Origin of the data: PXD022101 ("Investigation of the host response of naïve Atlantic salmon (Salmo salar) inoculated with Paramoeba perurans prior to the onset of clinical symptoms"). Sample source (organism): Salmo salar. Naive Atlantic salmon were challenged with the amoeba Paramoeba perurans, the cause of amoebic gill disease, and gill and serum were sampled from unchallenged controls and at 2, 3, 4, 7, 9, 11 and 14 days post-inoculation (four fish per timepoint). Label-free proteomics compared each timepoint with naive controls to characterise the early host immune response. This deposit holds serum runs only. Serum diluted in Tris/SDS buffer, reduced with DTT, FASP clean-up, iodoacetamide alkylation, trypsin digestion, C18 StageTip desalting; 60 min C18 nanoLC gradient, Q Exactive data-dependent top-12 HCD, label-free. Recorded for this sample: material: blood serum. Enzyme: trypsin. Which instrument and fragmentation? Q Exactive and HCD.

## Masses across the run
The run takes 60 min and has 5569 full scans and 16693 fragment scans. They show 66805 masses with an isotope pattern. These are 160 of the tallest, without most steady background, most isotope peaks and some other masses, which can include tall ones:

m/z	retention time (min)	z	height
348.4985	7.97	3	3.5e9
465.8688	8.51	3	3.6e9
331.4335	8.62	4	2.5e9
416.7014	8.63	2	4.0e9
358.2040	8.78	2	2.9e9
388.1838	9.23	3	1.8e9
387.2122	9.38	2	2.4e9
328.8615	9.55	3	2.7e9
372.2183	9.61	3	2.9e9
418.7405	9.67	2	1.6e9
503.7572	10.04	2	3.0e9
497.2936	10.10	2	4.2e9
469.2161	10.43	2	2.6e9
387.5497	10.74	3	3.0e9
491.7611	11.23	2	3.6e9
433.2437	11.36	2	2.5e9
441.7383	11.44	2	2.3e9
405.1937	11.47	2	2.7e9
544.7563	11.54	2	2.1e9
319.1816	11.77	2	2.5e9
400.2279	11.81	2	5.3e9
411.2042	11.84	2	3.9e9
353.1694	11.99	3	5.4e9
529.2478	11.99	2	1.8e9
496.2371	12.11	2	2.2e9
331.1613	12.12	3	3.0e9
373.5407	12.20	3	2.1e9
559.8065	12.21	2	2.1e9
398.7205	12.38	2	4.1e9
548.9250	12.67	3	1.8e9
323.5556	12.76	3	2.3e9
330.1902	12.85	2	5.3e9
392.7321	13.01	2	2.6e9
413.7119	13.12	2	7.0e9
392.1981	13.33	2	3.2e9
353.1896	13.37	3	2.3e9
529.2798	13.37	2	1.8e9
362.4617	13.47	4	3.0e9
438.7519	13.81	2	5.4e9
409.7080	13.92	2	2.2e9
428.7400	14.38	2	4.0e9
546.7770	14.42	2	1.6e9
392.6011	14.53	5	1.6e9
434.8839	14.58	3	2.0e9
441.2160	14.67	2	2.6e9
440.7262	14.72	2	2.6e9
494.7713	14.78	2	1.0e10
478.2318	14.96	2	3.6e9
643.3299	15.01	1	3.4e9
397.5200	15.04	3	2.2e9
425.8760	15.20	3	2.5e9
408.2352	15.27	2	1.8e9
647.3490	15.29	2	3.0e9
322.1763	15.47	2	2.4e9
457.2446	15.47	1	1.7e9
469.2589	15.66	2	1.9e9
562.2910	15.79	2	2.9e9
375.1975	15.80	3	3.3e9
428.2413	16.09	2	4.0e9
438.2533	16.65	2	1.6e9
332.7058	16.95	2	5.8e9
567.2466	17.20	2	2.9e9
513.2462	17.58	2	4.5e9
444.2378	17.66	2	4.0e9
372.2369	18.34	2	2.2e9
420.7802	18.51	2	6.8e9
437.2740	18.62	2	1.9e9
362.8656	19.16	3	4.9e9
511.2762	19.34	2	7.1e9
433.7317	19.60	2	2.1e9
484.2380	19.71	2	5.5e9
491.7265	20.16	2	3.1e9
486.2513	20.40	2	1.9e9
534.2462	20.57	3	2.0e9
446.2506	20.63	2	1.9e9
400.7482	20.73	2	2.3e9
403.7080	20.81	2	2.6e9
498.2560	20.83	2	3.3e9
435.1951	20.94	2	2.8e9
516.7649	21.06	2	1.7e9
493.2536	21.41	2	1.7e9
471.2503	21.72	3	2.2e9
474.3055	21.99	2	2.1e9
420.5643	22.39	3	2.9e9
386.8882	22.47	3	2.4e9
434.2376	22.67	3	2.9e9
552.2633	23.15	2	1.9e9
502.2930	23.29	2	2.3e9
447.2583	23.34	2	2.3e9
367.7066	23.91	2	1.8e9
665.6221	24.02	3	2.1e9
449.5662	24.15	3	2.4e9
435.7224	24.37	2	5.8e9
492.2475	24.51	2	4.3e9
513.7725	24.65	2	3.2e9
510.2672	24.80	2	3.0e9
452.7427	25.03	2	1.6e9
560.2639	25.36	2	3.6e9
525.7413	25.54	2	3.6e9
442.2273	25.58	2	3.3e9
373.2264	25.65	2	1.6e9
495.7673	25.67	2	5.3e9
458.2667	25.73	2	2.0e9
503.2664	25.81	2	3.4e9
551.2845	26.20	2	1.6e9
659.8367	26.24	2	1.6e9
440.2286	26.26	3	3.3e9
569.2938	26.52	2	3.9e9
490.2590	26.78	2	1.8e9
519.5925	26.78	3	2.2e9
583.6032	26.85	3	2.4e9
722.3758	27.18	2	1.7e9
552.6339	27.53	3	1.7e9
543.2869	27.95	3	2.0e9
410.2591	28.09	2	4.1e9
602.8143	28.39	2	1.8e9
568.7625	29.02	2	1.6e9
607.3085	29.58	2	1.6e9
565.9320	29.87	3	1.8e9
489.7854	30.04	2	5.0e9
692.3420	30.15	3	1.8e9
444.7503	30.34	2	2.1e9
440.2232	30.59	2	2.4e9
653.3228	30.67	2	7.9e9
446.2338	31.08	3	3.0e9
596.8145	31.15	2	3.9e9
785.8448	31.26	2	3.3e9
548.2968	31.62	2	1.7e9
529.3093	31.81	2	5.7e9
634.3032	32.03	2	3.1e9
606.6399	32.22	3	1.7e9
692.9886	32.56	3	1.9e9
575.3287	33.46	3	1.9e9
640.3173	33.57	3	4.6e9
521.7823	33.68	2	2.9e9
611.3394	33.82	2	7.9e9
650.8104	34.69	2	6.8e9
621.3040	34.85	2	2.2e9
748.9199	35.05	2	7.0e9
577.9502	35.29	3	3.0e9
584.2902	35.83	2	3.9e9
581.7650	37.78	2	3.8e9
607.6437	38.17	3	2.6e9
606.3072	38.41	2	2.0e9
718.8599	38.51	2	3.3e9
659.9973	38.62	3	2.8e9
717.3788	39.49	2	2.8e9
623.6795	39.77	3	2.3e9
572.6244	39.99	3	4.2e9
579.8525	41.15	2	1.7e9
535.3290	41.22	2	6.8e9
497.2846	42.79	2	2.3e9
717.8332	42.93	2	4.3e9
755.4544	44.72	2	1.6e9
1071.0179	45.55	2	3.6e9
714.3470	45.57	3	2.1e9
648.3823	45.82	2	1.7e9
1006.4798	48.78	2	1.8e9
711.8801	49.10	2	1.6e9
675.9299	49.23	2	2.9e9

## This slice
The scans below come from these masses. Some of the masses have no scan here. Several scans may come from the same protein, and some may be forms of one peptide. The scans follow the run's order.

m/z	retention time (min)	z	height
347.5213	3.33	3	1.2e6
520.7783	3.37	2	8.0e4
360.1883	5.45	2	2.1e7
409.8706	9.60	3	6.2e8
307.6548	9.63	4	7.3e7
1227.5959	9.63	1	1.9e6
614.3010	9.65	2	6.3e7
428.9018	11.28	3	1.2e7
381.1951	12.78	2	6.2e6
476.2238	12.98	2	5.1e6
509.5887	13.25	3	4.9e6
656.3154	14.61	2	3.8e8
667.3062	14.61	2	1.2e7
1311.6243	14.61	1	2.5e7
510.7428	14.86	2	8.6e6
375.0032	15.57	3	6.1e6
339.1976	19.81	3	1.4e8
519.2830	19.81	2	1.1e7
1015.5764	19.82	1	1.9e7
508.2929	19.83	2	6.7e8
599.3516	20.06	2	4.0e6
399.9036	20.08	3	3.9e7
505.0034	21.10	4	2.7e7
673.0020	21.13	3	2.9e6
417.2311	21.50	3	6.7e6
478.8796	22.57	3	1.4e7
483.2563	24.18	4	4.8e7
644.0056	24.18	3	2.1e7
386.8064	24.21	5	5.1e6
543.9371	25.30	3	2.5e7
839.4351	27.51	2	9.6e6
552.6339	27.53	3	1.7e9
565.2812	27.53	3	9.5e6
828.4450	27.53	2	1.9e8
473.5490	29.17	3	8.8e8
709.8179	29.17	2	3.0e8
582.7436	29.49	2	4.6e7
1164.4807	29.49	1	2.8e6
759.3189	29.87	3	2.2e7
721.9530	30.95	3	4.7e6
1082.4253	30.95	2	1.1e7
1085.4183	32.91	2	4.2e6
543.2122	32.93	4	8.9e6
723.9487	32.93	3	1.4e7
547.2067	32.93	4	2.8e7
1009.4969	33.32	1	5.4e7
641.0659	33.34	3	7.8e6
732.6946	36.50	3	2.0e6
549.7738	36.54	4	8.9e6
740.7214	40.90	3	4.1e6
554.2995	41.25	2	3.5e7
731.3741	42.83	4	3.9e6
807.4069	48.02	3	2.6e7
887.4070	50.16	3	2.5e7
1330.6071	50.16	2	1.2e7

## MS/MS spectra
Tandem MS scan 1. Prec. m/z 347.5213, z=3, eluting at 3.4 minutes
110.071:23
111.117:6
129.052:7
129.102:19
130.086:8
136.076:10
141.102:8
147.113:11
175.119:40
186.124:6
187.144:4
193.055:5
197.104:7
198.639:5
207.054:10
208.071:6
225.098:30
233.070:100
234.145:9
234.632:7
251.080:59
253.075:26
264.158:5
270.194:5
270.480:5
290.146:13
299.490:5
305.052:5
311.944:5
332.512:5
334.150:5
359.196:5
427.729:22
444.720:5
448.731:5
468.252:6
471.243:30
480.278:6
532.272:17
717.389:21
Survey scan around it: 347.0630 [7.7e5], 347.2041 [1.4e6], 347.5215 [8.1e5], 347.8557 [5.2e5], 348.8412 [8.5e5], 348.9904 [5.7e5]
Proposed sequence: VSHK[+57.0215]LEDR (prob. 90%)
Assignments:
- y1+, 175.12
- y7++, 471.24
- imm H, 110.07
- y6++, 427.73
- y5+, 717.39
- y4+, 532.27
- y2+, 290.15
- y5++, 359.20

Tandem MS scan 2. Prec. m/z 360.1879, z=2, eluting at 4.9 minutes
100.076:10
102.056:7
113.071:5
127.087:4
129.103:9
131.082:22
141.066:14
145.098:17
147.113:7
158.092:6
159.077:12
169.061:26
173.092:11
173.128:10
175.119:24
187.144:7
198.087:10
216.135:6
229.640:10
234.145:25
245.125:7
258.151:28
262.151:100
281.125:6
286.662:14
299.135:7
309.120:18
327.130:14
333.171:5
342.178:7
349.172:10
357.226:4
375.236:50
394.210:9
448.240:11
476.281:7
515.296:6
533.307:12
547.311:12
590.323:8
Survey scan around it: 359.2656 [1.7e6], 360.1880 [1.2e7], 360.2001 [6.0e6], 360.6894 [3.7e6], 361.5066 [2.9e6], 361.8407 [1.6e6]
Proposed sequence: EGGTLSR (prob. 99%)
Assignments:
- y2+, 262.15
- y3+, 375.24
- y5-H2O++, 258.15
- b2-H2O+, 169.06
- y1+, 175.12
- b4-H2O+, 327.13
- y6-H2O++, 286.66
- a2+, 159.08
- y5+, 533.31
- y4-H2O++, 229.64
- y6+, 590.32
- y2-NH3+, 245.13
- y4+, 476.28
- a1+, 102.06
- y1-NH3+, 158.09
- y5-H2O+, 515.30
- y3-H2O+, 357.23

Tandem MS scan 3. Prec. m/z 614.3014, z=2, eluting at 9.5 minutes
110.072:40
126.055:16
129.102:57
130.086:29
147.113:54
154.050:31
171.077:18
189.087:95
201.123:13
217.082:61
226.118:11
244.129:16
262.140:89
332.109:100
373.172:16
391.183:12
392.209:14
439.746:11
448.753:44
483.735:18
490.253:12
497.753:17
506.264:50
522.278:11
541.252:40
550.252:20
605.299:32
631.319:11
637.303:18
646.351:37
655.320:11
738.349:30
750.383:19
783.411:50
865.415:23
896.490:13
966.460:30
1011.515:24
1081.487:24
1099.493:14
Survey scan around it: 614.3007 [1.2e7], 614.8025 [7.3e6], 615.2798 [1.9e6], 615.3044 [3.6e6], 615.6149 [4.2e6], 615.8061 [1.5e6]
Proposed sequence: SEDLHRVEDK (prob. 99%)
Assignments:
- b3+, 332.11
- a2+, 189.09
- y2+, 262.14
- b2+, 217.08
- y1-H2O+, 129.10
- y1+, 147.11
- y6+, 783.41
- y8++, 506.26
- y7++, 448.75
- b9++, 541.25
- imm H, 110.07
- y5+, 646.35
- precursor-H2O++, 605.30
- b8+, 966.46
- b6+, 738.35
- y1-NH3+, 130.09
- y8+, 1011.52
- b9+, 1081.49
- b8++, 483.74
- y8-NH3++, 497.75
- y2-H2O+, 244.13
- y3-H2O+, 373.17
- y6++, 392.21
- y7+, 896.49
- y3+, 391.18
- y4+, 490.25
- internal DLHR, 522.28
- y7-H2O++, 439.75

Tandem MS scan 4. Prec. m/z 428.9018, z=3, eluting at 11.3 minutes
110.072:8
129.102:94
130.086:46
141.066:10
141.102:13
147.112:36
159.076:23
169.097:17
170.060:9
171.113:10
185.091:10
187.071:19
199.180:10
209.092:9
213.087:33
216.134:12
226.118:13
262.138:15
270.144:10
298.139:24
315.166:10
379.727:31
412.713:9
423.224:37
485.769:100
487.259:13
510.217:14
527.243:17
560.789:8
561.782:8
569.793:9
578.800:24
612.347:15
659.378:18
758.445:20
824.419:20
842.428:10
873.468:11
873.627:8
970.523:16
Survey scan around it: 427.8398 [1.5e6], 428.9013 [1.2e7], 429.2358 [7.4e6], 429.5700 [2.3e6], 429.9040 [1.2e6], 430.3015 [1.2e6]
Proposed sequence: KGEPDVQRIDK (prob. 99%)
Assignments:
- y8++, 485.77
- y1-H2O+, 129.10
- y1-NH3+, 130.09
- precursor-NH3+++, 423.22
- y1+, 147.11
- internal PD, 213.09
- y6++, 379.73
- y10++, 578.80
- b3-NH3+, 298.14
- internal GE-CO, 159.08
- y6+, 758.45
- internal GE, 187.07
- y5+, 659.38
- b2-NH3+, 169.10
- b5+, 527.24
- y8+, 970.52
- y2+, 262.14
- b5-NH3+, 510.22
- y7+, 873.47
- internal PD-CO, 185.09
- b3+, 315.17
- b10++, 569.79
- b10-H2O++, 560.79

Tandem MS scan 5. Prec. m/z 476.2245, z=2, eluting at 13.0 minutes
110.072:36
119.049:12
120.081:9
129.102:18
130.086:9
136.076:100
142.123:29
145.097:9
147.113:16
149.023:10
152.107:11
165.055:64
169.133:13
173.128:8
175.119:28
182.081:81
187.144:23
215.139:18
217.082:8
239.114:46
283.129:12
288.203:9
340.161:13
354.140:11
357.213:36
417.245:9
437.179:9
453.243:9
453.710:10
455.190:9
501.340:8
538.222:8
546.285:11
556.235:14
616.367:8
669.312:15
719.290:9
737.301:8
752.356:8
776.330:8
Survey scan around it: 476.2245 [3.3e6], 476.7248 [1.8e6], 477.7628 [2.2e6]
Proposed sequence: LTTHTDTY (prob. 95%)
Assignments:
- imm Y, 136.08
- y1+, 182.08
- internal TH, 239.11
- imm H, 110.07
- a2+, 187.14
- b2+, 215.14
- b6+, 669.31
- internal TTH, 340.16
- y2+, 283.13
- internal HTD, 354.14
- b4+, 453.24
- y6-H2O+, 719.29
- internal THTD, 455.19
- internal TD, 217.08
- b7-H2O+, 752.36
- y6+, 737.30

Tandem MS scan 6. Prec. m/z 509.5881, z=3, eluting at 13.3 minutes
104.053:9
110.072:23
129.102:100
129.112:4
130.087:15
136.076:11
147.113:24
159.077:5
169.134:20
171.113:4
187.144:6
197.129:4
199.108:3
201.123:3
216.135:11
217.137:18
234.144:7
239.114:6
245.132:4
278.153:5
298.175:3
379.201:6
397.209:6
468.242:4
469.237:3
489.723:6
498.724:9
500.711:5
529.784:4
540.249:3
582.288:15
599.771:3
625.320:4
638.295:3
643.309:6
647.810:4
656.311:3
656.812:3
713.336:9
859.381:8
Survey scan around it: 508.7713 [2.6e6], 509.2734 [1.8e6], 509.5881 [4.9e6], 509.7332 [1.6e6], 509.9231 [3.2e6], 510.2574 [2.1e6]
Proposed sequence: SKLTTHTDTYTMK (prob. 99%)
Assignments:
- y1-H2O+, 129.10
- y1+, 147.11
- imm H, 110.07
- y1-NH3+, 130.09
- b2+, 216.14
- imm Y, 136.08
- imm M, 104.05
- y8++, 498.72
- y7+, 859.38
- y3+, 379.20
- y5+, 643.31
- y8-H2O++, 489.72
- y2+, 278.15
- y11-NH3++, 647.81
- y11++ isotope, 656.81
- y9-H2O++, 540.25
- b2-NH3+, 199.11
- y10++, 599.77
- y11++, 656.31

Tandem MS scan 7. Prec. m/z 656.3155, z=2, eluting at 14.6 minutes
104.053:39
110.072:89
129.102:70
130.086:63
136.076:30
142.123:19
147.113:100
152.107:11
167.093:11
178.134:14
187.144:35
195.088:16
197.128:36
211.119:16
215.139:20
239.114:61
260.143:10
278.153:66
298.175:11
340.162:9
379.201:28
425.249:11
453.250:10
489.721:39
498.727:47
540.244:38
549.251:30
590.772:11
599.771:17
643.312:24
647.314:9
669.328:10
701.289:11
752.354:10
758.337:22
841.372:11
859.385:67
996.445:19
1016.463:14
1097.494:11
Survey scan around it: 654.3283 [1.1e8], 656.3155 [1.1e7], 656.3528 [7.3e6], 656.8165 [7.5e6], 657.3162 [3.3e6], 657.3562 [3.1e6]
Against scan 6, this peptide measures about 215.13 Da lighter. The peaks in common include that scan's y1+, y2+, y3+, y5+, y7+, y8++ and y10++.
Proposed sequence: LTTHTDTYTMK (prob. 99%)
Assignments:
- y1+, 147.11
- imm H, 110.07
- y1-H2O+, 129.10
- y7+, 859.39
- y2+, 278.15
- y1-NH3+, 130.09
- internal TH, 239.11
- y8++, 498.73
- y8-H2O++, 489.72
- imm M, 104.05
- y9-H2O++, 540.24
- b2-H2O+, 197.13
- a2+, 187.14
- imm Y, 136.08
- y9++, 549.25
- y3+, 379.20
- y5+, 643.31
- y6+, 758.34
- b2+, 215.14
- y8+, 996.45
- y10++, 599.77
- internal TH-CO, 211.12
- b9-H2O+, 1016.46
- a4+, 425.25
- b3-H2O+, 298.18
- y9+, 1097.49
- y10-H2O++, 590.77
- y7-H2O+, 841.37
- b4+, 453.25
- y2-H2O+, 260.14
- b7-H2O+, 752.35
- internal TTH, 340.16
- precursor-H2O++, 647.31

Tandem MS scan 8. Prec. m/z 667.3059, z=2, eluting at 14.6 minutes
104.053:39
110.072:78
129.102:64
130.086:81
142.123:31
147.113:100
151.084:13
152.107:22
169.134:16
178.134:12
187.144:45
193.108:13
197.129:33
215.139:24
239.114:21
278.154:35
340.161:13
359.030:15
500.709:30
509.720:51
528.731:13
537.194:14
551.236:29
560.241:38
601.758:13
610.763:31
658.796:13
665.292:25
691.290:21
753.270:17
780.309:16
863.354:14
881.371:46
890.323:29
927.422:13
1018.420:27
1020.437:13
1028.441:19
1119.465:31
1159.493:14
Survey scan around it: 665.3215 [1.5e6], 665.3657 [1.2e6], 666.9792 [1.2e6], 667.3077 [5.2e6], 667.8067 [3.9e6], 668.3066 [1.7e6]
Relative to scan 7, this peptide measures about 21.98 Da heavier. The peaks in common include that scan's b2+, y1+ and y2+. Moved by the same mass, divided by the ion's charge: that scan's y6+ to 780.31, y7+ to 881.37, y8+ to 1018.42, y8++ to 509.72, y9+ to 1119.47.
Proposed sequence: LTTHTDTYTMK with a sodium ion in place of a proton (+21.982 Da) (unlocalised) (prob. 90%)
Assignments:
- y1+, 147.11
- y1-NH3+, 130.09
- imm H, 110.07
- y1-H2O+, 129.10
- y8++, 509.72
- y7+, 881.37
- a2+, 187.14
- imm M, 104.05
- y9++, 560.24
- y2+, 278.15
- b2-H2O+, 197.13
- y10++, 610.76
- y9+, 1119.47
- y8-H2O++, 500.71
- y9-H2O++, 551.24
- y8+, 1018.42
- b2+, 215.14
- b6+, 691.29
- internal TH, 239.11
- y6+, 780.31
- y7-H2O+, 863.35
- y10-H2O++, 601.76
- precursor-NH3++, 658.80
- b9++, 528.73
- internal TTH, 340.16

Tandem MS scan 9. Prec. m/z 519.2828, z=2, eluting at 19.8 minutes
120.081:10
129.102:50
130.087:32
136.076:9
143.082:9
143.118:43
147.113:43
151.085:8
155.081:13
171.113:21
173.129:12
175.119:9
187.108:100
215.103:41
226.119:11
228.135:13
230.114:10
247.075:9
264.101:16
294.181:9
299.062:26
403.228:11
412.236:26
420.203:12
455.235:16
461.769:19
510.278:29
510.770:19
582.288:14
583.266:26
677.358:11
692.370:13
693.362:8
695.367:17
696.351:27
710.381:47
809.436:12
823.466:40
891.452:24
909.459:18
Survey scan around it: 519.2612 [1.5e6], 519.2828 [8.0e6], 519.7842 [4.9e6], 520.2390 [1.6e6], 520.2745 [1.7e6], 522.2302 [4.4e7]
Proposed sequence: DVLGLKQDK plus a sodium ion in place of a proton (+21.982 Da), site not determined (prob. 90%)
Assignments:
- a2+, 187.11
- y1-H2O+, 129.10
- y6+, 710.38
- y1+, 147.11
- internal LG-CO, 143.12
- b2+, 215.10
- y7+, 823.47
- y1-NH3+, 130.09
- precursor-H2O++, 510.28
- y7++, 412.24
- b8+, 891.45
- internal LG, 171.11
- precursor-NH3++, 510.77
- y8++, 461.77
- y6-H2O+, 692.37
- y7-H2O++, 403.23

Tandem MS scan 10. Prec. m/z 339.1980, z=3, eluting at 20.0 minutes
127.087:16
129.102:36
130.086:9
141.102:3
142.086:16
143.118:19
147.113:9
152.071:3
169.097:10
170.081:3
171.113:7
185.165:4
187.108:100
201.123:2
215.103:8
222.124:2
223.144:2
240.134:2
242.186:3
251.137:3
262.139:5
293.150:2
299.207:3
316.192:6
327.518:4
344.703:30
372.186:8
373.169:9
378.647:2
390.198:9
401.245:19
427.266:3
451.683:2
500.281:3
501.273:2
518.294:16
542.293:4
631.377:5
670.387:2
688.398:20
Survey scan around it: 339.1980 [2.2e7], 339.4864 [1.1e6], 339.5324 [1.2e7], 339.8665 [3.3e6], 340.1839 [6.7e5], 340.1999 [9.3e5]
Compared with scan 9, this peptide measures about 21.98 Da lighter. Shared peaks include that scan's b2+ and y1+. Moved by the same mass, divided by the ion's charge: that scan's y6+ to 688.40, y7++ to 401.25.
Proposed sequence: DVLGLKQDK (prob. 99%)
Assignments:
- a2+, 187.11
- y1-H2O+, 129.10
- y6++, 344.70
- y6+, 688.40
- internal LG-CO, 143.12
- y7++, 401.25
- y4+, 518.29
- y1-NH3+, 130.09
- y1+, 147.11
- y3+, 390.20
- y3-NH3+, 373.17
- y3-H2O+, 372.19
- b2+, 215.10
- internal LG, 171.11
- y5++, 316.19
- y5+, 631.38
- y2+, 262.14
- internal GLK, 299.21
- internal GLKQ, 427.27
- y4-NH3++, 251.14
- internal LK, 242.19
- y4-H2O+, 500.28
- y6-H2O+, 670.39

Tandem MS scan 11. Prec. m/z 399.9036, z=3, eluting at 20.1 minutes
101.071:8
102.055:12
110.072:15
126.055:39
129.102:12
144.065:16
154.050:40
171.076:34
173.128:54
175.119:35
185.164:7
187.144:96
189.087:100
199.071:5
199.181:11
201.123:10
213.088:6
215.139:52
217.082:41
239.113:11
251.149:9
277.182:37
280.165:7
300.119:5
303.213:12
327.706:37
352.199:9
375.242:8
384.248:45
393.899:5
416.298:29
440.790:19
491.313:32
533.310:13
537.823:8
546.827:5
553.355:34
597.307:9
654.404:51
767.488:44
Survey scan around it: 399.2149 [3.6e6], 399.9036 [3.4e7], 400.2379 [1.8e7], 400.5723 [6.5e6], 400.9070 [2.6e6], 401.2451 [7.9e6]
Proposed sequence: SETLLTHLKR (prob. 99%)
Assignments:
- a2+, 189.09
- internal TL-CO, 187.14
- internal TL, 215.14
- y5+, 654.40
- y6++, 384.25
- y6+, 767.49
- b2+, 217.08
- y5++, 327.71
- y4++, 277.18
- y1+, 175.12
- y4+, 553.36
- y8++, 491.31
- y3+, 416.30
- y7++, 440.79
- imm H, 110.07
- imm E, 102.06
- y2+, 303.21
- internal TH, 239.11
- internal HL, 251.15
- internal LTH, 352.20
- y6-H2O++, 375.24
- y9-H2O++, 546.83
- b3-H2O+, 300.12
- b2-H2O+, 199.07
- precursor-H2O+++, 393.90

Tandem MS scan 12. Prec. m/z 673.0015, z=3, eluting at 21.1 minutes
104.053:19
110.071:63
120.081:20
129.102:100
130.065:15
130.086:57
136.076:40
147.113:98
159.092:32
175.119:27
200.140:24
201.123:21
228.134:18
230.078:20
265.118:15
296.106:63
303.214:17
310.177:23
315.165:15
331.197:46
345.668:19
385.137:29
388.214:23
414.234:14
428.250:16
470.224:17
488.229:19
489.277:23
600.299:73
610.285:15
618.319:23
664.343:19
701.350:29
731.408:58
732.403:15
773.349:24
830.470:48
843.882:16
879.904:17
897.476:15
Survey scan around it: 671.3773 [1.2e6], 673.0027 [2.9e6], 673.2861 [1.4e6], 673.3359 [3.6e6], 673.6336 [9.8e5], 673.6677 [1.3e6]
Proposed sequence: LSTHHNLGMESDHLNALK (prob. 90%)
Assignments:
- y1-H2O+, 129.10
- y1+, 147.11
- imm H, 110.07
- y1-NH3+, 130.09
- b2+, 201.12
- b6++, 345.67
- imm M, 104.05
- b15++, 843.88
- y4-NH3+, 428.25
- y8+, 897.48

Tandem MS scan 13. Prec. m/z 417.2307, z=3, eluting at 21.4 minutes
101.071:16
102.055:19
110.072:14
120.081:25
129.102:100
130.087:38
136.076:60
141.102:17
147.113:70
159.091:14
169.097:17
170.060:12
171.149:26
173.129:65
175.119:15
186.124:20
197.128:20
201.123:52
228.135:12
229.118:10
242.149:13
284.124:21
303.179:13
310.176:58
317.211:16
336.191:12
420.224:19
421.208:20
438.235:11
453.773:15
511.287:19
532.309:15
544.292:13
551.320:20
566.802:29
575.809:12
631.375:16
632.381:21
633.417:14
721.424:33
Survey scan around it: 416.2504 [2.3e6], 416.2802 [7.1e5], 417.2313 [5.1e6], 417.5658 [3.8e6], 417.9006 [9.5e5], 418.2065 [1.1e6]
Proposed sequence: VEDK[+57.0215]GLLQYK (prob. 75%)
Assignments:
- y1-H2O+, 129.10
- y1+, 147.11
- imm Y, 136.08
- y2+, 310.18
- a2+, 201.12
- y1-NH3+, 130.09
- y6+, 721.42
- y9-H2O++, 566.80
- y4+, 551.32
- y3-NH3+, 421.21
- imm E, 102.06
- y8++, 511.29
- y3-H2O+, 420.22
- imm Q, 101.07
- y7++, 453.77
- internal LQ, 242.15
- y9++, 575.81
- y3+, 438.24
- b2+, 229.12

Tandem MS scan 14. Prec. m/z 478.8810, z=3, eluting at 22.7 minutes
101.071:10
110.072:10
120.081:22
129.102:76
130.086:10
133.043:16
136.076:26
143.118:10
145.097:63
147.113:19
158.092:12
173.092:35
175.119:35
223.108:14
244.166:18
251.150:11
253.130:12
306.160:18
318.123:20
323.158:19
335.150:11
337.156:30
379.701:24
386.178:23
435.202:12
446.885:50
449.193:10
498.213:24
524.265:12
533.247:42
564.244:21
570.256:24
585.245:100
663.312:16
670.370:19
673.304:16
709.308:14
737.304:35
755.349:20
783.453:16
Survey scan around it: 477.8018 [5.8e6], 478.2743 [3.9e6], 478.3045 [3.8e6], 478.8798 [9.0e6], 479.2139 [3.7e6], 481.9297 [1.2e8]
Proposed sequence: NRDFM[+15.9949]GLSYC[+57.0215]R (prob. 99%)
Assignments:
- y4+, 585.25
- b4+, 533.25
- y1+, 175.12
- b6+, 737.30
- imm Y, 136.08
- y3+, 498.21
- b3+, 386.18
- imm F, 120.08
- y6+, 755.35
- y2-NH3+, 318.12
- b6-CH4SO+, 673.30
- imm C(cam), 133.04
- a6+, 709.31
- y1-NH3+, 158.09
- y2+, 335.15

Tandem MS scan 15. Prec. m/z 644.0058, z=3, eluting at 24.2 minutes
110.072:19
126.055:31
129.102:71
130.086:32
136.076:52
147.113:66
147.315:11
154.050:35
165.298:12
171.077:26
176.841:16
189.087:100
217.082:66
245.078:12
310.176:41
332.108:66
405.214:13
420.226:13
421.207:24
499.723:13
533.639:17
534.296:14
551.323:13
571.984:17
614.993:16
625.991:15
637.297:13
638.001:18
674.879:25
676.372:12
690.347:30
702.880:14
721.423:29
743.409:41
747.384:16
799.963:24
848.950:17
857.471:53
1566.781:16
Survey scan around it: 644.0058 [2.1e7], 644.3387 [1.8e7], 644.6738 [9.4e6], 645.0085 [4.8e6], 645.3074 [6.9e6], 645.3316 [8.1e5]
Relative to scan 3, this peptide measures about 702.41 Da heavier. The peaks in common include scan 3's b2+, b3+ and y1+. Moved by the same mass, divided by the ion's charge: that scan's y6++ to 743.41 (y12++ here), y7++ to 799.96 (y13++ here), y8++ to 857.47 (y14++ here).
Proposed sequence: SEDLHRVEDKGLLQYK (prob. 99%)
Assignments:
- a2+, 189.09
- y1-H2O+, 129.10
- b2+, 217.08
- b3+, 332.11
- y1+, 147.11
- y14++, 857.47
- imm Y, 136.08
- y12++, 743.41
- y2+, 310.18
- y1-NH3+, 130.09
- b12++, 690.35
- y6+, 721.42
- y11++, 674.88
- y13++, 799.96
- y3-NH3+, 421.21
- imm H, 110.07
- precursor-H2O+++, 638.00
- y13+++, 533.64
- y14+++, 571.98
- y14-NH3++, 848.95
- y15+++, 614.99
- y4-NH3+, 534.30
- y3-H2O+, 420.23
- y4+, 551.32
- internal LQY, 405.21
- internal ED, 245.08

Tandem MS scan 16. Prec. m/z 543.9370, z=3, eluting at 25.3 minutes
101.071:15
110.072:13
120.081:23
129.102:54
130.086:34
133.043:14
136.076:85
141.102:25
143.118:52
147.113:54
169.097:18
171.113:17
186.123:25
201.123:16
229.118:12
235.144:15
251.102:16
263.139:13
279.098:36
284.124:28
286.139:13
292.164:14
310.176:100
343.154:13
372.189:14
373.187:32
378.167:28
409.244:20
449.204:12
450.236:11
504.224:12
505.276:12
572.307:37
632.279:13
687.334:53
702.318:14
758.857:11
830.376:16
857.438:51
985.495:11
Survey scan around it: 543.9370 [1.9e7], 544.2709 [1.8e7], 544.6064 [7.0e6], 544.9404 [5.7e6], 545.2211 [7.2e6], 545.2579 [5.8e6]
Proposed sequence: IDK[+57.0215]AC[+57.0215]GAGLDYVYK (prob. 65%); or [+57.0215]-IDKAC[+57.0215]GAGLDYVYK (prob. 5%)
The doubt is over which residue is modified.
Assignments (best match):
- y2+, 310.18
- imm Y, 136.08
- y1-H2O+, 129.10
- y1+, 147.11
- y5+, 687.33
- internal GL-CO, 143.12
- y7+, 857.44
- y4+, 572.31
- internal DY, 279.10
- y1-NH3+, 130.09
- internal DYV, 378.17
- y3+, 409.24
- internal GL, 171.11
- b8+, 830.38
- a2+, 201.12
- internal DY-CO, 251.10
- internal YV-CO, 235.14
- internal DK[+57.0215]A, 372.19
- b6+, 702.32
- y2-H2O+, 292.16
- imm C(cam), 133.04
- internal GLD, 286.14
- b6-NH3++, 343.15
- internal YV, 263.14
- internal GLDY, 449.20
- b2+, 229.12
- y9+, 985.50
- y13++, 758.86

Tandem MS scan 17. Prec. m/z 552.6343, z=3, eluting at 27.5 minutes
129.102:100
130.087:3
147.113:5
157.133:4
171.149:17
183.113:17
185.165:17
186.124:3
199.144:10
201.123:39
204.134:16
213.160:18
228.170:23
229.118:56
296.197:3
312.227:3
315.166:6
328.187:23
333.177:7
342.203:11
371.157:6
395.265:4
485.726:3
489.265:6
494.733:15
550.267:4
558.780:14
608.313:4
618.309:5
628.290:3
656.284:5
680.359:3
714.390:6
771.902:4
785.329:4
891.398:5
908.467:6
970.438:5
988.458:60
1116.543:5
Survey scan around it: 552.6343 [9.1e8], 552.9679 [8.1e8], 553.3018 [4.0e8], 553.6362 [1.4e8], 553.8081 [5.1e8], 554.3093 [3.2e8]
Proposed sequence: IDLVVKPGTDEGVEGK (prob. 99%)
Assignments:
- y1-H2O+, 129.10
- y10+, 988.46
- b2+, 229.12
- a2+, 201.12
- internal DLV, 328.19
- internal VK, 228.17
- internal LV, 213.16
- internal VV-CO, 171.15
- internal LV-CO, 185.17
- y2+, 204.13
- y10++, 494.73
- y11++, 558.78
- b3+, 342.20
- internal VV, 199.14
- y3+, 333.18
- y14++, 714.39
- y5+, 489.27
- y3-H2O+, 315.17
- internal PGTD, 371.16
- y1+, 147.11
- y6+, 618.31
- y10-H2O+, 970.44
- y11+, 1116.54
- y9+, 891.40
- y15++, 771.90
- y11-NH3++, 550.27
- y12++, 608.31
- y10-H2O++, 485.73
- internal LVV, 312.23
- y1-NH3+, 130.09
- y2-H2O+, 186.12

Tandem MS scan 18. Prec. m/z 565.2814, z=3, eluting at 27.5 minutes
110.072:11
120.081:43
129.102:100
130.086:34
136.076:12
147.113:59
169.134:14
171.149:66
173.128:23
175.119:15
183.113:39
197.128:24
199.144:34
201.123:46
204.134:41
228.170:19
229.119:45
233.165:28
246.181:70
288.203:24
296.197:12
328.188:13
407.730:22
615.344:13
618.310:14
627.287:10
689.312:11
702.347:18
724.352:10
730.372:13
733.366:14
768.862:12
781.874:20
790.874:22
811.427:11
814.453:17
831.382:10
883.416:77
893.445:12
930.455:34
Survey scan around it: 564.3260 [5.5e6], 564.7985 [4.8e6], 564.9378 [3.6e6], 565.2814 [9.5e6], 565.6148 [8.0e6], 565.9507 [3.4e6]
Proposed sequence: IDLVVKPGTDEGVEGK plus a calcium ion in place of two protons (+37.947 Da), site not determined (prob. 40%)
Assignments:
- y1-H2O+, 129.10
- y1+, 147.11
- a2+, 201.12
- b2+, 229.12
- y2+, 204.13
- y1-NH3+, 130.09
- y15++, 790.87
- y15-H2O++, 781.87
- y6+, 618.31
- y14++, 733.37
- internal DLV, 328.19
- y12++, 627.29
- y14-H2O++, 724.35

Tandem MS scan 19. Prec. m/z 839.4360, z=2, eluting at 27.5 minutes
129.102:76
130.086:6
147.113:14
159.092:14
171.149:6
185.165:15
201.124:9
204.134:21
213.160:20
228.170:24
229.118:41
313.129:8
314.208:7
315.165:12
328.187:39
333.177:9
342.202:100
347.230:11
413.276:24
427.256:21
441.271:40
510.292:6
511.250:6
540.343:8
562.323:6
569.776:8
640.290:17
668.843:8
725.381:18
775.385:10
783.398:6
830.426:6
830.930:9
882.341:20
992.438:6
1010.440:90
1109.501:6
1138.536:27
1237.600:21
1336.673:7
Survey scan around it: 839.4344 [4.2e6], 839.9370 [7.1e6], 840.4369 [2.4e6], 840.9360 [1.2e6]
Proposed sequence: no reliable match

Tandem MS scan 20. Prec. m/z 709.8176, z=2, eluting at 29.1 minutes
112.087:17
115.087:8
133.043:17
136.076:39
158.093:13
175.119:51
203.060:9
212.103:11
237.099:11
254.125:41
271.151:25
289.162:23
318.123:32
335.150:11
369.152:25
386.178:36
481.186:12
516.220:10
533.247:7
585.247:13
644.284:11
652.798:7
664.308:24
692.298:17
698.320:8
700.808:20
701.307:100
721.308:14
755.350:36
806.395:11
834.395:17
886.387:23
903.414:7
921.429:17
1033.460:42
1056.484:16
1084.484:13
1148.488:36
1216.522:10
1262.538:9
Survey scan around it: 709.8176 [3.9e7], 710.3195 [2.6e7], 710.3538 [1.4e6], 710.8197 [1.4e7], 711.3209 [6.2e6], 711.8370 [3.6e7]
Relative to scan 14, this peptide measures about 16.00 Da lighter. Shared peaks include scan 14's b3+, b4+, y1+, y2+, y4+ and y6+. Shifted by that mass: that scan's b6+ to 721.31.
Proposed sequence: NRDFMGLSYC[+57.0215]R (prob. 99%)
Assignments:
- precursor-NH3++, 701.31
- y1+, 175.12
- y8+, 1033.46
- b2-NH3+, 254.13
- imm Y, 136.08
- y9+, 1148.49
- b3+, 386.18
- y6+, 755.35
- y2-NH3+, 318.12
- b3-NH3+, 369.15
- b2+, 271.15
- y7+, 886.39
- precursor-H2O++, 700.81
- b8+, 921.43
- b7+, 834.40
- imm R-NH3, 112.09
- imm C(cam), 133.04
- b6+, 721.31
- b9+, 1084.48
- y4+, 585.25
- y1-NH3+, 158.09
- y3-NH3+, 481.19
- a7+, 806.40
- y10-NH3++, 644.28
- y2+, 335.15
- b4-NH3+, 516.22
- b4+, 533.25
- b8-H2O+, 903.41
- y10++, 652.80

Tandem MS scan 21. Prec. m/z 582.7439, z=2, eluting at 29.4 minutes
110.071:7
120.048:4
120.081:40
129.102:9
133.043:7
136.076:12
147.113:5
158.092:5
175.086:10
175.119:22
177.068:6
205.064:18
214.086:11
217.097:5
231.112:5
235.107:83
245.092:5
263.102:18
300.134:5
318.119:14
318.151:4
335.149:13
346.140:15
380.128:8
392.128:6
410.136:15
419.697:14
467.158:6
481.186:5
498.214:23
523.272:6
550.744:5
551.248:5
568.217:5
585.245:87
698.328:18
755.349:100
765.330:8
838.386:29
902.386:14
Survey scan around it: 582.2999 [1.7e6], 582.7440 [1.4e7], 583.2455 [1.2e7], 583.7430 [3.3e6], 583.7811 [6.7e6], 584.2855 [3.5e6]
Compared with scan 14, the neutral mass is about 270.15 Da lighter. Shared peaks include scan 14's y1+, y2+, y3+, y4+ and y6+. Moved by the same mass: scan 14's b4+ to 263.10 (b2+ here), b6+ to 467.16 (b4+ here).
Proposed sequence: DFM[+15.9949]GLSYC[+57.0215]R (prob. 99%)
Assignments:
- y6+, 755.35
- y4+, 585.25
- a2+, 235.11
- imm F, 120.08
- y7-CH4SO+, 838.39
- y3+, 498.21
- y1+, 175.12
- y5+, 698.33
- b2+, 263.10
- internal M[+15.9949]G, 205.06
- b3+, 410.14
- b3-CH4SO+, 346.14
- y2-NH3+, 318.12
- y7+, 902.39
- y2+, 335.15
- imm Y, 136.08
- imm C(cam), 133.04
- b4+, 467.16
- b3-H2O+, 392.13
- internal M[+15.9949]G-CO, 177.07
- precursor-CH4SO++ isotope, 551.25
- b2-H2O+, 245.09
- precursor-CH4SO++, 550.74
- y3-NH3+, 481.19
- y1-NH3+, 158.09
- y4-NH3+, 568.22
- internal M[+15.9949]GL, 318.15

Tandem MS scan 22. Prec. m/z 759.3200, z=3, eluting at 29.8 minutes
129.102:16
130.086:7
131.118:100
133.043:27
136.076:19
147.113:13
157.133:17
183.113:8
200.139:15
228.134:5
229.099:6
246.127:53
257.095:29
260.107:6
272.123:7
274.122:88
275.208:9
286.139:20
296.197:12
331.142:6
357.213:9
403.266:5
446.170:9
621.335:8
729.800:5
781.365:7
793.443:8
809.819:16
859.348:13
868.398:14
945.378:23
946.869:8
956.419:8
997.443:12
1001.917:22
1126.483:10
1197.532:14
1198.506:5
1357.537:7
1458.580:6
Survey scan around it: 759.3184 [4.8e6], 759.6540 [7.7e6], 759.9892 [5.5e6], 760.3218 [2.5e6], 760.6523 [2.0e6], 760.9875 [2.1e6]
Proposed sequence: LC[+57.0215]LGDVC[+57.0215]TC[+57.0215]AEESC[+57.0215]SMQKK (prob. 99%)
Assignments:
- b2+, 274.12
- a2+, 246.13
- imm C(cam), 133.04
- y16++, 945.38
- y17++, 1001.92
- internal LGD, 286.14
- y13++, 809.82
- y1-H2O+, 129.10
- y7+, 868.40
- y10+, 1197.53
- y1+, 147.11
- y14++, 859.35
- y8+, 997.44
- y9+, 1126.48
- internal C[+57.0215]LGD, 446.17
- y2+, 275.21
- y5+, 621.34
- y11+, 1357.54
- internal GDV, 272.12
- y6+, 781.37
- y1-NH3+, 130.09
- y12+, 1458.58
- internal C[+57.0215]LG, 331.14
- internal VC[+57.0215], 260.11
- y12++, 729.80
- y3+, 403.27

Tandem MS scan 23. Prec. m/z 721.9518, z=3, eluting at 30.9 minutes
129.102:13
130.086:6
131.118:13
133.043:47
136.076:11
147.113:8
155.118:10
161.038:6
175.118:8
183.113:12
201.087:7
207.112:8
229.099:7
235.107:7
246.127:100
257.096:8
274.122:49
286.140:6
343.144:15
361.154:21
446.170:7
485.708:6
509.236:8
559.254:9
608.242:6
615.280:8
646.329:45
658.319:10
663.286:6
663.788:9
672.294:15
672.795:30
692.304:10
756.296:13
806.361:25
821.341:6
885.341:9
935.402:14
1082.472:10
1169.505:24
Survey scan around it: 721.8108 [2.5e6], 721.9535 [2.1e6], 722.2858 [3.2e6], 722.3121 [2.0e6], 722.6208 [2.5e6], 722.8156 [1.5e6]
Against scan 22, the neutral mass is about 112.10 Da lighter. The peaks in common include that scan's b2+ and y1+. Moved by the same mass: that scan's y5+ to 509.24 (y4+ here), y7+ to 756.30 (y6+ here), y8+ to 885.34 (y7+ here).
Proposed sequence: LC[+57.0215]LGDVC[+57.0215]TC[+57.0215]AEESC[+57.0215]SM[+15.9949]QK (prob. 90%)
Assignments:
- a2+, 246.13
- b2+, 274.12
- imm C(cam), 133.04
- y1-H2O+, 129.10
- y6+, 756.30
- b6+, 658.32
- y6-CH4SO+, 692.30
- y7+, 885.34
- b5+, 559.25
- y4+, 509.24
- y1+, 147.11
- internal C[+57.0215]LGD, 446.17
- y7-CH4SO+, 821.34
- y1-NH3+, 130.09
- internal LGD, 286.14
Probably co-isolated: C[+57.0215]LSFEC[+57.0215]PPNYR [z=2] - y1+ 175.12, b3+ 361.15, y5+ 646.33, y6+ 806.36, y7+ 935.40, y8+ 1082.47, y9+ 1169.51

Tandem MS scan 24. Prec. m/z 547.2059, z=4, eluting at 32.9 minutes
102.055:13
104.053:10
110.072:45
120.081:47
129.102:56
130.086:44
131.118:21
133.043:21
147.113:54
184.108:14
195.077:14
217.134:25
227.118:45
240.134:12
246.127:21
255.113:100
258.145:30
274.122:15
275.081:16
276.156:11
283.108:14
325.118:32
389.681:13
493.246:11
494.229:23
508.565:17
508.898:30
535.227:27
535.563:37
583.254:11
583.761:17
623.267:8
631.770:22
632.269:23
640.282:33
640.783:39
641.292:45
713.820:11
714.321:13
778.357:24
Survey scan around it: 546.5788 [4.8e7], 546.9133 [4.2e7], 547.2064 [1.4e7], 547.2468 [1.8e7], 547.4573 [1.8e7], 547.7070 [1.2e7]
Proposed sequence: LC[+57.0215]LGDVC[+57.0215]TC[+57.0215]AEESC[+57.0215]SMQK and a calcium ion in place of two protons (+37.947 Da), position not fixed by the fragments (prob. 40%)
Assignments:
- y1-H2O+, 129.10
- y1+, 147.11
- y1-NH3+, 130.09
- y2-NH3+, 258.15
- a2+, 246.13
- imm C(cam), 133.04
- b2+, 274.12
- imm E, 102.06
- y4+, 493.25
- imm M, 104.05

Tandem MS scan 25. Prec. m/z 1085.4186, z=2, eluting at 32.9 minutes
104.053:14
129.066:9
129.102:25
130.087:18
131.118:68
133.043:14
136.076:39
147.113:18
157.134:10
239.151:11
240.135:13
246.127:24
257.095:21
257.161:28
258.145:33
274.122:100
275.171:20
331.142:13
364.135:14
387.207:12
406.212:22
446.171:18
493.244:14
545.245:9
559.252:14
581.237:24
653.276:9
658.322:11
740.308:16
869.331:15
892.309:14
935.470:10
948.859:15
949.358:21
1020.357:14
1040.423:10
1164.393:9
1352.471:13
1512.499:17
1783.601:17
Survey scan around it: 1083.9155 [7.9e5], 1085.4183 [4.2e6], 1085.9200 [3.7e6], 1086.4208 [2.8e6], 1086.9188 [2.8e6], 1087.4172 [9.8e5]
Against scan 23, this peptide measures about 5.99 Da heavier. The peaks in common include scan 23's b2+, b5+, b6+ and y1+.
Proposed sequence: LC[+57.0215]LGDVC[+57.0215]TC[+57.0215]AEESC[+57.0215]SMQK with a sodium ion in place of a proton (+21.982 Da) (unlocalised) (prob. 90%)
Assignments:
- b2+, 274.12
- y2-NH3+, 258.15
- y2-H2O+, 257.16
- y1-H2O+, 129.10
- a2+, 246.13
- y3+, 406.21
- y16++ isotope, 949.36
- y2+, 275.17
- internal C[+57.0215]LGD, 446.17
- y1+, 147.11
- y1-NH3+, 130.09
- y12+, 1512.50
- y6+, 740.31
- y16++, 948.86
- imm M, 104.05
- y8+, 1020.36
- y4+, 493.24
- y15++, 892.31
- imm C(cam), 133.04
- b5+, 559.25
- y11+, 1352.47
- internal C[+57.0215]LG, 331.14
- b3+, 387.21
- b6+, 658.32
- y5+, 653.28

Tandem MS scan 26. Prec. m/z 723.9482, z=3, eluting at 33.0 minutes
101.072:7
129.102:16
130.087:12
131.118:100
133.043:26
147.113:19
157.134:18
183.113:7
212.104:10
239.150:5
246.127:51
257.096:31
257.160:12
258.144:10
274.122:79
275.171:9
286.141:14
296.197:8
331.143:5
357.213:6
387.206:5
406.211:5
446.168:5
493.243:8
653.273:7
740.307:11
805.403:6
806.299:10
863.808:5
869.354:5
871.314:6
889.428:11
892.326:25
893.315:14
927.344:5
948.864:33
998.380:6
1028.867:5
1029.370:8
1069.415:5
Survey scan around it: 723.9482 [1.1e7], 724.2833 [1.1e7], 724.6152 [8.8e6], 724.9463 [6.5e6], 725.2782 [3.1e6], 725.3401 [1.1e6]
Proposed sequence: no confident match

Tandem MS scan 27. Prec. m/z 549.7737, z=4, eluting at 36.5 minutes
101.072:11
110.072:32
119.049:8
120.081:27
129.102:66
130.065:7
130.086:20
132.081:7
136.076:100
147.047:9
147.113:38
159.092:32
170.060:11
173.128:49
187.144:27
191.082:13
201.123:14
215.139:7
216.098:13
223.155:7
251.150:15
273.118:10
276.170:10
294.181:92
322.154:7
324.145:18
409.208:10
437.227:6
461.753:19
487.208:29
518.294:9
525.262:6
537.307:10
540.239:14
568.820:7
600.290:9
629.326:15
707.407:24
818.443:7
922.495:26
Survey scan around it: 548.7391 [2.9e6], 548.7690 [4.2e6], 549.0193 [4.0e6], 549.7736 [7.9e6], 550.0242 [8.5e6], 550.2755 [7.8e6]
Proposed sequence: YWHLSSDGNTLSQGIKDFK (prob. 99%)
Assignments:
- imm Y, 136.08
- y2+, 294.18
- y1-H2O+, 129.10
- internal LS-CO, 173.13
- y1+, 147.11
- imm H, 110.07
- imm W, 159.09
- b3+, 487.21
- imm F, 120.08
- internal TL-CO, 187.14
- y8+, 922.50
- y6+, 707.41
- y1-NH3+, 130.09
- y8++, 461.75
- internal WH, 324.15
- internal HL, 251.15
- internal LS, 201.12
- internal NT, 216.10
- imm Q, 101.07
- y2-H2O+, 276.17
- y4+, 537.31
- internal GNT, 273.12
- y3+, 409.21
- b4+, 600.29
- y9++, 518.29
- y7-NH3+, 818.44
- internal TL, 215.14
- y10++, 568.82
- internal HL-CO, 223.16
- a2+, 322.15
- internal WHL, 437.23

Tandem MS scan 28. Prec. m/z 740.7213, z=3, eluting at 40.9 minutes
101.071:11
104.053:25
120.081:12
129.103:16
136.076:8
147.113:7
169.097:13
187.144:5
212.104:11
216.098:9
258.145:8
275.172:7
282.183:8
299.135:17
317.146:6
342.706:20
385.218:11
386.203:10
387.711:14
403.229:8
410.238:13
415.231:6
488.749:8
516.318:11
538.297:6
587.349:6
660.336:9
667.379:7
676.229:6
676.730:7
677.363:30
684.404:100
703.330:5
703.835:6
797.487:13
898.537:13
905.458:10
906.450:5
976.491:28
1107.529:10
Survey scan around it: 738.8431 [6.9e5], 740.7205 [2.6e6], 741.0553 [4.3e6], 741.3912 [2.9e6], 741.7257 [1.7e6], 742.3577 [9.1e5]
Proposed sequence: KGTYLNPMAMSQTLPALQQK (prob. 99%)
Assignments:
- y6+, 684.40
- b6+, 677.36
- b9+, 976.49
- imm M, 104.05
- y6++, 342.71
- internal SQT-H2O, 299.14
- y1-H2O+, 129.10
- b7++, 387.71
- internal PALQ, 410.24
- y7+, 797.49
- b2-NH3+, 169.10
- y8+, 898.54
- internal NP, 212.10
- y3-H2O+, 385.22
- y4+, 516.32
- imm Q, 101.07
- y3-NH3+, 386.20
- b10+, 1107.53
- b8+, 905.46
- b6-NH3+, 660.34
- internal SQ, 216.10
- y2-NH3+, 258.15
- internal LPA, 282.18
- b9++, 488.75
- y3+, 403.23
- imm Y, 136.08
- y2+, 275.17
- y1+, 147.11
- y6-NH3+, 667.38
- internal PALQQ, 538.30
- y5+, 587.35
- b13-H2O++ isotope, 703.84
- internal SQT, 317.15
- b13-H2O++, 703.33

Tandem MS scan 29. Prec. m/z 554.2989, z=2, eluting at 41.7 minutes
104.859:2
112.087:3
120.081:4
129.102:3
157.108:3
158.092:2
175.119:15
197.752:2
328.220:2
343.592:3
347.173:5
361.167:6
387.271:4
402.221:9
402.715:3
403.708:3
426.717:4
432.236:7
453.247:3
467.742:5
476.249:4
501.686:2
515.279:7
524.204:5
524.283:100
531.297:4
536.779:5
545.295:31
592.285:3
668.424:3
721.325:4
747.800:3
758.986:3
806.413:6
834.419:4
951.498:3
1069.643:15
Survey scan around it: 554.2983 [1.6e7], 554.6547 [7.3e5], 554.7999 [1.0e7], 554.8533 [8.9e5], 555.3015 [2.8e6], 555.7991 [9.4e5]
Proposed sequence: RGDAAISYVR (prob. 40%)
Assignments:
- y4+, 524.28
- precursor-H2O++, 545.30
- y1+, 175.12
- a8+, 806.41
- y9-NH3++, 467.74
- b8+, 834.42
- y9++, 476.25
- y1-H2O+, 157.11
- y9+, 951.50
- imm R-NH3, 112.09
- y1-NH3+, 158.09

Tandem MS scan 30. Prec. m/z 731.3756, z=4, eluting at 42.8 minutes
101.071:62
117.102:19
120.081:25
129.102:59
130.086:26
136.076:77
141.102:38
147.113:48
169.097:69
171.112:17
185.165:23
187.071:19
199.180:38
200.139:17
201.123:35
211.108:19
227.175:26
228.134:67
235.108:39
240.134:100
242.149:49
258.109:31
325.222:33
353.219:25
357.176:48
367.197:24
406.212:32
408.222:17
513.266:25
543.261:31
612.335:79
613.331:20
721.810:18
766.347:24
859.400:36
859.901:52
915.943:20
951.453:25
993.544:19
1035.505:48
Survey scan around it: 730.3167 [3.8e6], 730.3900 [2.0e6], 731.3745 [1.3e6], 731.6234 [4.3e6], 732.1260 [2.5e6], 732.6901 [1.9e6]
Proposed sequence: VQEVGVLQPAAISVYEYYNQKHC[+57.0215]VK (prob. 99%)
Assignments:
- internal PAA, 240.13
- b6+, 612.34
- imm Y, 136.08
- internal PA, 169.10
- b2+, 228.13
- imm Q, 101.07
- y1-H2O+, 129.10
- y13++ isotope, 859.90
- internal LQ, 242.15
- y17++, 1035.51
- y1+, 147.11
- b3+, 357.18
- internal PA-CO, 141.10
- y13++, 859.40
- internal IS, 201.12
- y3+, 406.21
- y4+, 543.26
- internal QE, 258.11
- y1-NH3+, 130.09
- y15++, 951.45
- b5+, 513.27
- internal PAAI, 353.22
- y11++, 766.35
- y14++, 915.94
- b2-NH3+, 211.11
- a2+, 200.14

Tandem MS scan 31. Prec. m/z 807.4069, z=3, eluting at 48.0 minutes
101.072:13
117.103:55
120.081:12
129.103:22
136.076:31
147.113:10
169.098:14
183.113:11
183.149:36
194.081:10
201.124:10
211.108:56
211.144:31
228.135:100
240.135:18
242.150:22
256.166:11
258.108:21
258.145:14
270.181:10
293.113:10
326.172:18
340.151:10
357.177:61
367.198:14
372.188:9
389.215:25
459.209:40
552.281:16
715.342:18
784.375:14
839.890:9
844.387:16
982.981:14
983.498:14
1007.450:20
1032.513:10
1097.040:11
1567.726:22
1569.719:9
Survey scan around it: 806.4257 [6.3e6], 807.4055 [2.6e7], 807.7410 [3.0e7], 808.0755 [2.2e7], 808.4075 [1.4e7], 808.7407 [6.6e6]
Proposed sequence: unassigned

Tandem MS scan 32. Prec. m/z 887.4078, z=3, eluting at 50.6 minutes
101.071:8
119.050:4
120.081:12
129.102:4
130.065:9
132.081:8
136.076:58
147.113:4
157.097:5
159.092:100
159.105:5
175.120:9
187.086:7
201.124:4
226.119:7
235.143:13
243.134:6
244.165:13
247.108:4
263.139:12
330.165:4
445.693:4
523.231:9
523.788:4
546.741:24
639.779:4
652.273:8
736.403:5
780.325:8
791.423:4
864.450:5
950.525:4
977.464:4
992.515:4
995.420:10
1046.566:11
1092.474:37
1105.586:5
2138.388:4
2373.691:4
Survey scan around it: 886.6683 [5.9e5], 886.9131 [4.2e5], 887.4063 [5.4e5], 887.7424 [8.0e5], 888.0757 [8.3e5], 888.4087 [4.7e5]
Proposed sequence: YVLGEQTWIEYWPSQQEC[+57.0215]TSR (prob. 90%)
Assignments:
- imm W, 159.09
- imm Y, 136.08
- y9+, 1092.47
- y9++, 546.74
- a2+, 235.14
- b2+, 263.14
- y8+, 995.42
- y1+, 175.12
- y4+, 523.23
- y5+, 652.27
- y6+, 780.33
- imm Q, 101.07
- internal IE, 243.13
- b8+, 977.46
- y10++, 639.78
- y7-H2O++, 445.69

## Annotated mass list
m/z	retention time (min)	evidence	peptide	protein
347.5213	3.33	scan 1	VSHK[+57.0215]LEDR	Complement C3 (A0A1S3QRL5)
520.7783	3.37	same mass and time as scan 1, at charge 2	VSHK[+57.0215]LEDR	Complement C3 (A0A1S3QRL5)
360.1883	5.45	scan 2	EGGTLSR	Complement C3 (A0A1S3QRL5)
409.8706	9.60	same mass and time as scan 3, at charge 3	SEDLHRVEDK	Complement C3 (A0A1S3QRL5)
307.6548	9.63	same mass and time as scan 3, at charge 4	SEDLHRVEDK	Complement C3 (A0A1S3QRL5)
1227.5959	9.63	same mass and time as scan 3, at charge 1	SEDLHRVEDK	Complement C3 (A0A1S3QRL5)
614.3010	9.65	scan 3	SEDLHRVEDK	Complement C3 (A0A1S3QRL5)
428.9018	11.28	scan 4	KGEPDVQRIDK	Complement C3 (A0A1S3QRL5)
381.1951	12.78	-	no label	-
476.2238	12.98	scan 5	LTTHTDTY	Complement C3 (A0A1S3QRL5)
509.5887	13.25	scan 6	SKLTTHTDTYTMK	Complement C3 (A0A1S3QRL5)
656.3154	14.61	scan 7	LTTHTDTYTMK	Complement C3 (A0A1S3QRL5)
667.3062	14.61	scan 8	LTTHTDTYTMK, carrying a sodium ion in place of a proton (+21.982 Da) at an undetermined site	Complement C3 (A0A1S3QRL5)
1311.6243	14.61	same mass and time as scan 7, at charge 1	LTTHTDTYTMK	Complement C3 (A0A1S3QRL5)
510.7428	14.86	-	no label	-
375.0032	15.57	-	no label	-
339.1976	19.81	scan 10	DVLGLKQDK	Complement C3 (A0A1S3QRL5)
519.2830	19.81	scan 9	DVLGLKQDK with a sodium ion in place of a proton (+21.982 Da); the site is not settled	Complement C3 (A0A1S3QRL5)
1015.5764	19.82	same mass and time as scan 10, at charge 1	DVLGLKQDK	Complement C3 (A0A1S3QRL5)
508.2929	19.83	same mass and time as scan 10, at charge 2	DVLGLKQDK	Complement C3 (A0A1S3QRL5)
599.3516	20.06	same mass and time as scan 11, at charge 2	SETLLTHLKR	TCO2
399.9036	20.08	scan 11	SETLLTHLKR	TCO2
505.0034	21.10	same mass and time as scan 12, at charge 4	LSTHHNLGMESDHLNALK	TCO2
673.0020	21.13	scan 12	LSTHHNLGMESDHLNALK	TCO2
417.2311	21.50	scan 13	VEDK[+57.0215]GLLQYK (uncertain)	Complement C3 (A0A1S3QRL5), if the peptide is right
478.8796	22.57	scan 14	NRDFM[+15.9949]GLSYC[+57.0215]R	Complement C3 (A0A1S3QRL5)
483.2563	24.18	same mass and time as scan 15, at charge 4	SEDLHRVEDKGLLQYK	Complement C3 (A0A1S3QRL5)
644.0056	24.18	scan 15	SEDLHRVEDKGLLQYK	Complement C3 (A0A1S3QRL5)
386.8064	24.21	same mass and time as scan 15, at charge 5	SEDLHRVEDKGLLQYK	Complement C3 (A0A1S3QRL5)
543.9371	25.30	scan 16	IDK[+57.0215]AC[+57.0215]GAGLDYVYK (uncertain)	Complement C3 (A0A1S3QRL5), if the peptide is right
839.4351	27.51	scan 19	no label	-
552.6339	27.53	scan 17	IDLVVKPGTDEGVEGK	Complement C3 (A0A1S3QRL5)
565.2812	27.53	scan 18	IDLVVKPGTDEGVEGK plus a calcium ion in place of two protons (+37.947 Da), site not determined (only a guess)	Complement C3 (A0A1S3QRL5), if the peptide is right
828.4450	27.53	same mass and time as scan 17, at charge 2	IDLVVKPGTDEGVEGK	Complement C3 (A0A1S3QRL5)
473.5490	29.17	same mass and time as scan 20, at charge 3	NRDFMGLSYC[+57.0215]R	Complement C3 (A0A1S3QRL5)
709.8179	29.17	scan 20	NRDFMGLSYC[+57.0215]R	Complement C3 (A0A1S3QRL5)
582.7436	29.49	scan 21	DFM[+15.9949]GLSYC[+57.0215]R	Complement C3 (A0A1S3QRL5)
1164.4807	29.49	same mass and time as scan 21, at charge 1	DFM[+15.9949]GLSYC[+57.0215]R	Complement C3 (A0A1S3QRL5)
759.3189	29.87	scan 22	LC[+57.0215]LGDVC[+57.0215]TC[+57.0215]AEESC[+57.0215]SMQKK	Complement C3 (A0A1S3QRL5)
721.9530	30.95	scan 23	LC[+57.0215]LGDVC[+57.0215]TC[+57.0215]AEESC[+57.0215]SM[+15.9949]QK	Complement C3 (A0A1S3QRL5)
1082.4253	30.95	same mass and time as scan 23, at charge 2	LC[+57.0215]LGDVC[+57.0215]TC[+57.0215]AEESC[+57.0215]SM[+15.9949]QK	Complement C3 (A0A1S3QRL5)
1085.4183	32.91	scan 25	LC[+57.0215]LGDVC[+57.0215]TC[+57.0215]AEESC[+57.0215]SMQK with a sodium ion in place of a proton (+21.982 Da); the site is not settled	Complement C3 (A0A1S3QRL5)
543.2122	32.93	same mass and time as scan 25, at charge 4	LC[+57.0215]LGDVC[+57.0215]TC[+57.0215]AEESC[+57.0215]SMQK with a sodium ion in place of a proton (+21.982 Da); the site is not settled	Complement C3 (A0A1S3QRL5)
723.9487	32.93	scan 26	no label	-
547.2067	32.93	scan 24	LC[+57.0215]LGDVC[+57.0215]TC[+57.0215]AEESC[+57.0215]SMQK and a calcium ion in place of two protons (+37.947 Da), position not fixed by the fragments (only a guess)	Complement C3 (A0A1S3QRL5), if the peptide is right
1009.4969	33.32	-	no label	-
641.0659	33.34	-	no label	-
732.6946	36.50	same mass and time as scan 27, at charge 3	YWHLSSDGNTLSQGIKDFK	TCO2
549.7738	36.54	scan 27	YWHLSSDGNTLSQGIKDFK	TCO2
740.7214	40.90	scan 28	KGTYLNPMAMSQTLPALQQK	TCO2
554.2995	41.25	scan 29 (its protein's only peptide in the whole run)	RGDAAISYVR (only a guess)	Uncharacterized protein isoform X1 (A0ABM3EWR1), if the peptide is right (rests on one peptide)
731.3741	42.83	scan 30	VQEVGVLQPAAISVYEYYNQKHC[+57.0215]VK	Complement C3 (A0A1S3QRL5)
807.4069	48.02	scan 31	no label	-
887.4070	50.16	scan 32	YVLGEQTWIEYWPSQQEC[+57.0215]TSR	Complement C3 (A0A1S3QRL5)
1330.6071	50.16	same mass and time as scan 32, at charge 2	YVLGEQTWIEYWPSQQEC[+57.0215]TSR	Complement C3 (A0A1S3QRL5)

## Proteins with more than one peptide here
- Scans 1, 2, 3, 4, 5, 6, 7, 8, 9, 10, 14, 15, 17, 20, 21, 22, 23, 25, 30 and 32: 16 peptides of Complement C3 (LOC106595495, A0A1S3QRL5). These scans cover residues 1451-1458, 1466-1490, 1497-1532, 1549-1597 and 1605-1641 of its 1664 residues. Scans 13, 16, 18 and 24 may belong here too.
- Scans 11, 12, 27 and 28: 4 peptides of Transcobalamin-2 (TCO2, C0H8M3). These scans cover residues 58-75, 121-130, 273-292 and 394-412 of its 426 residues.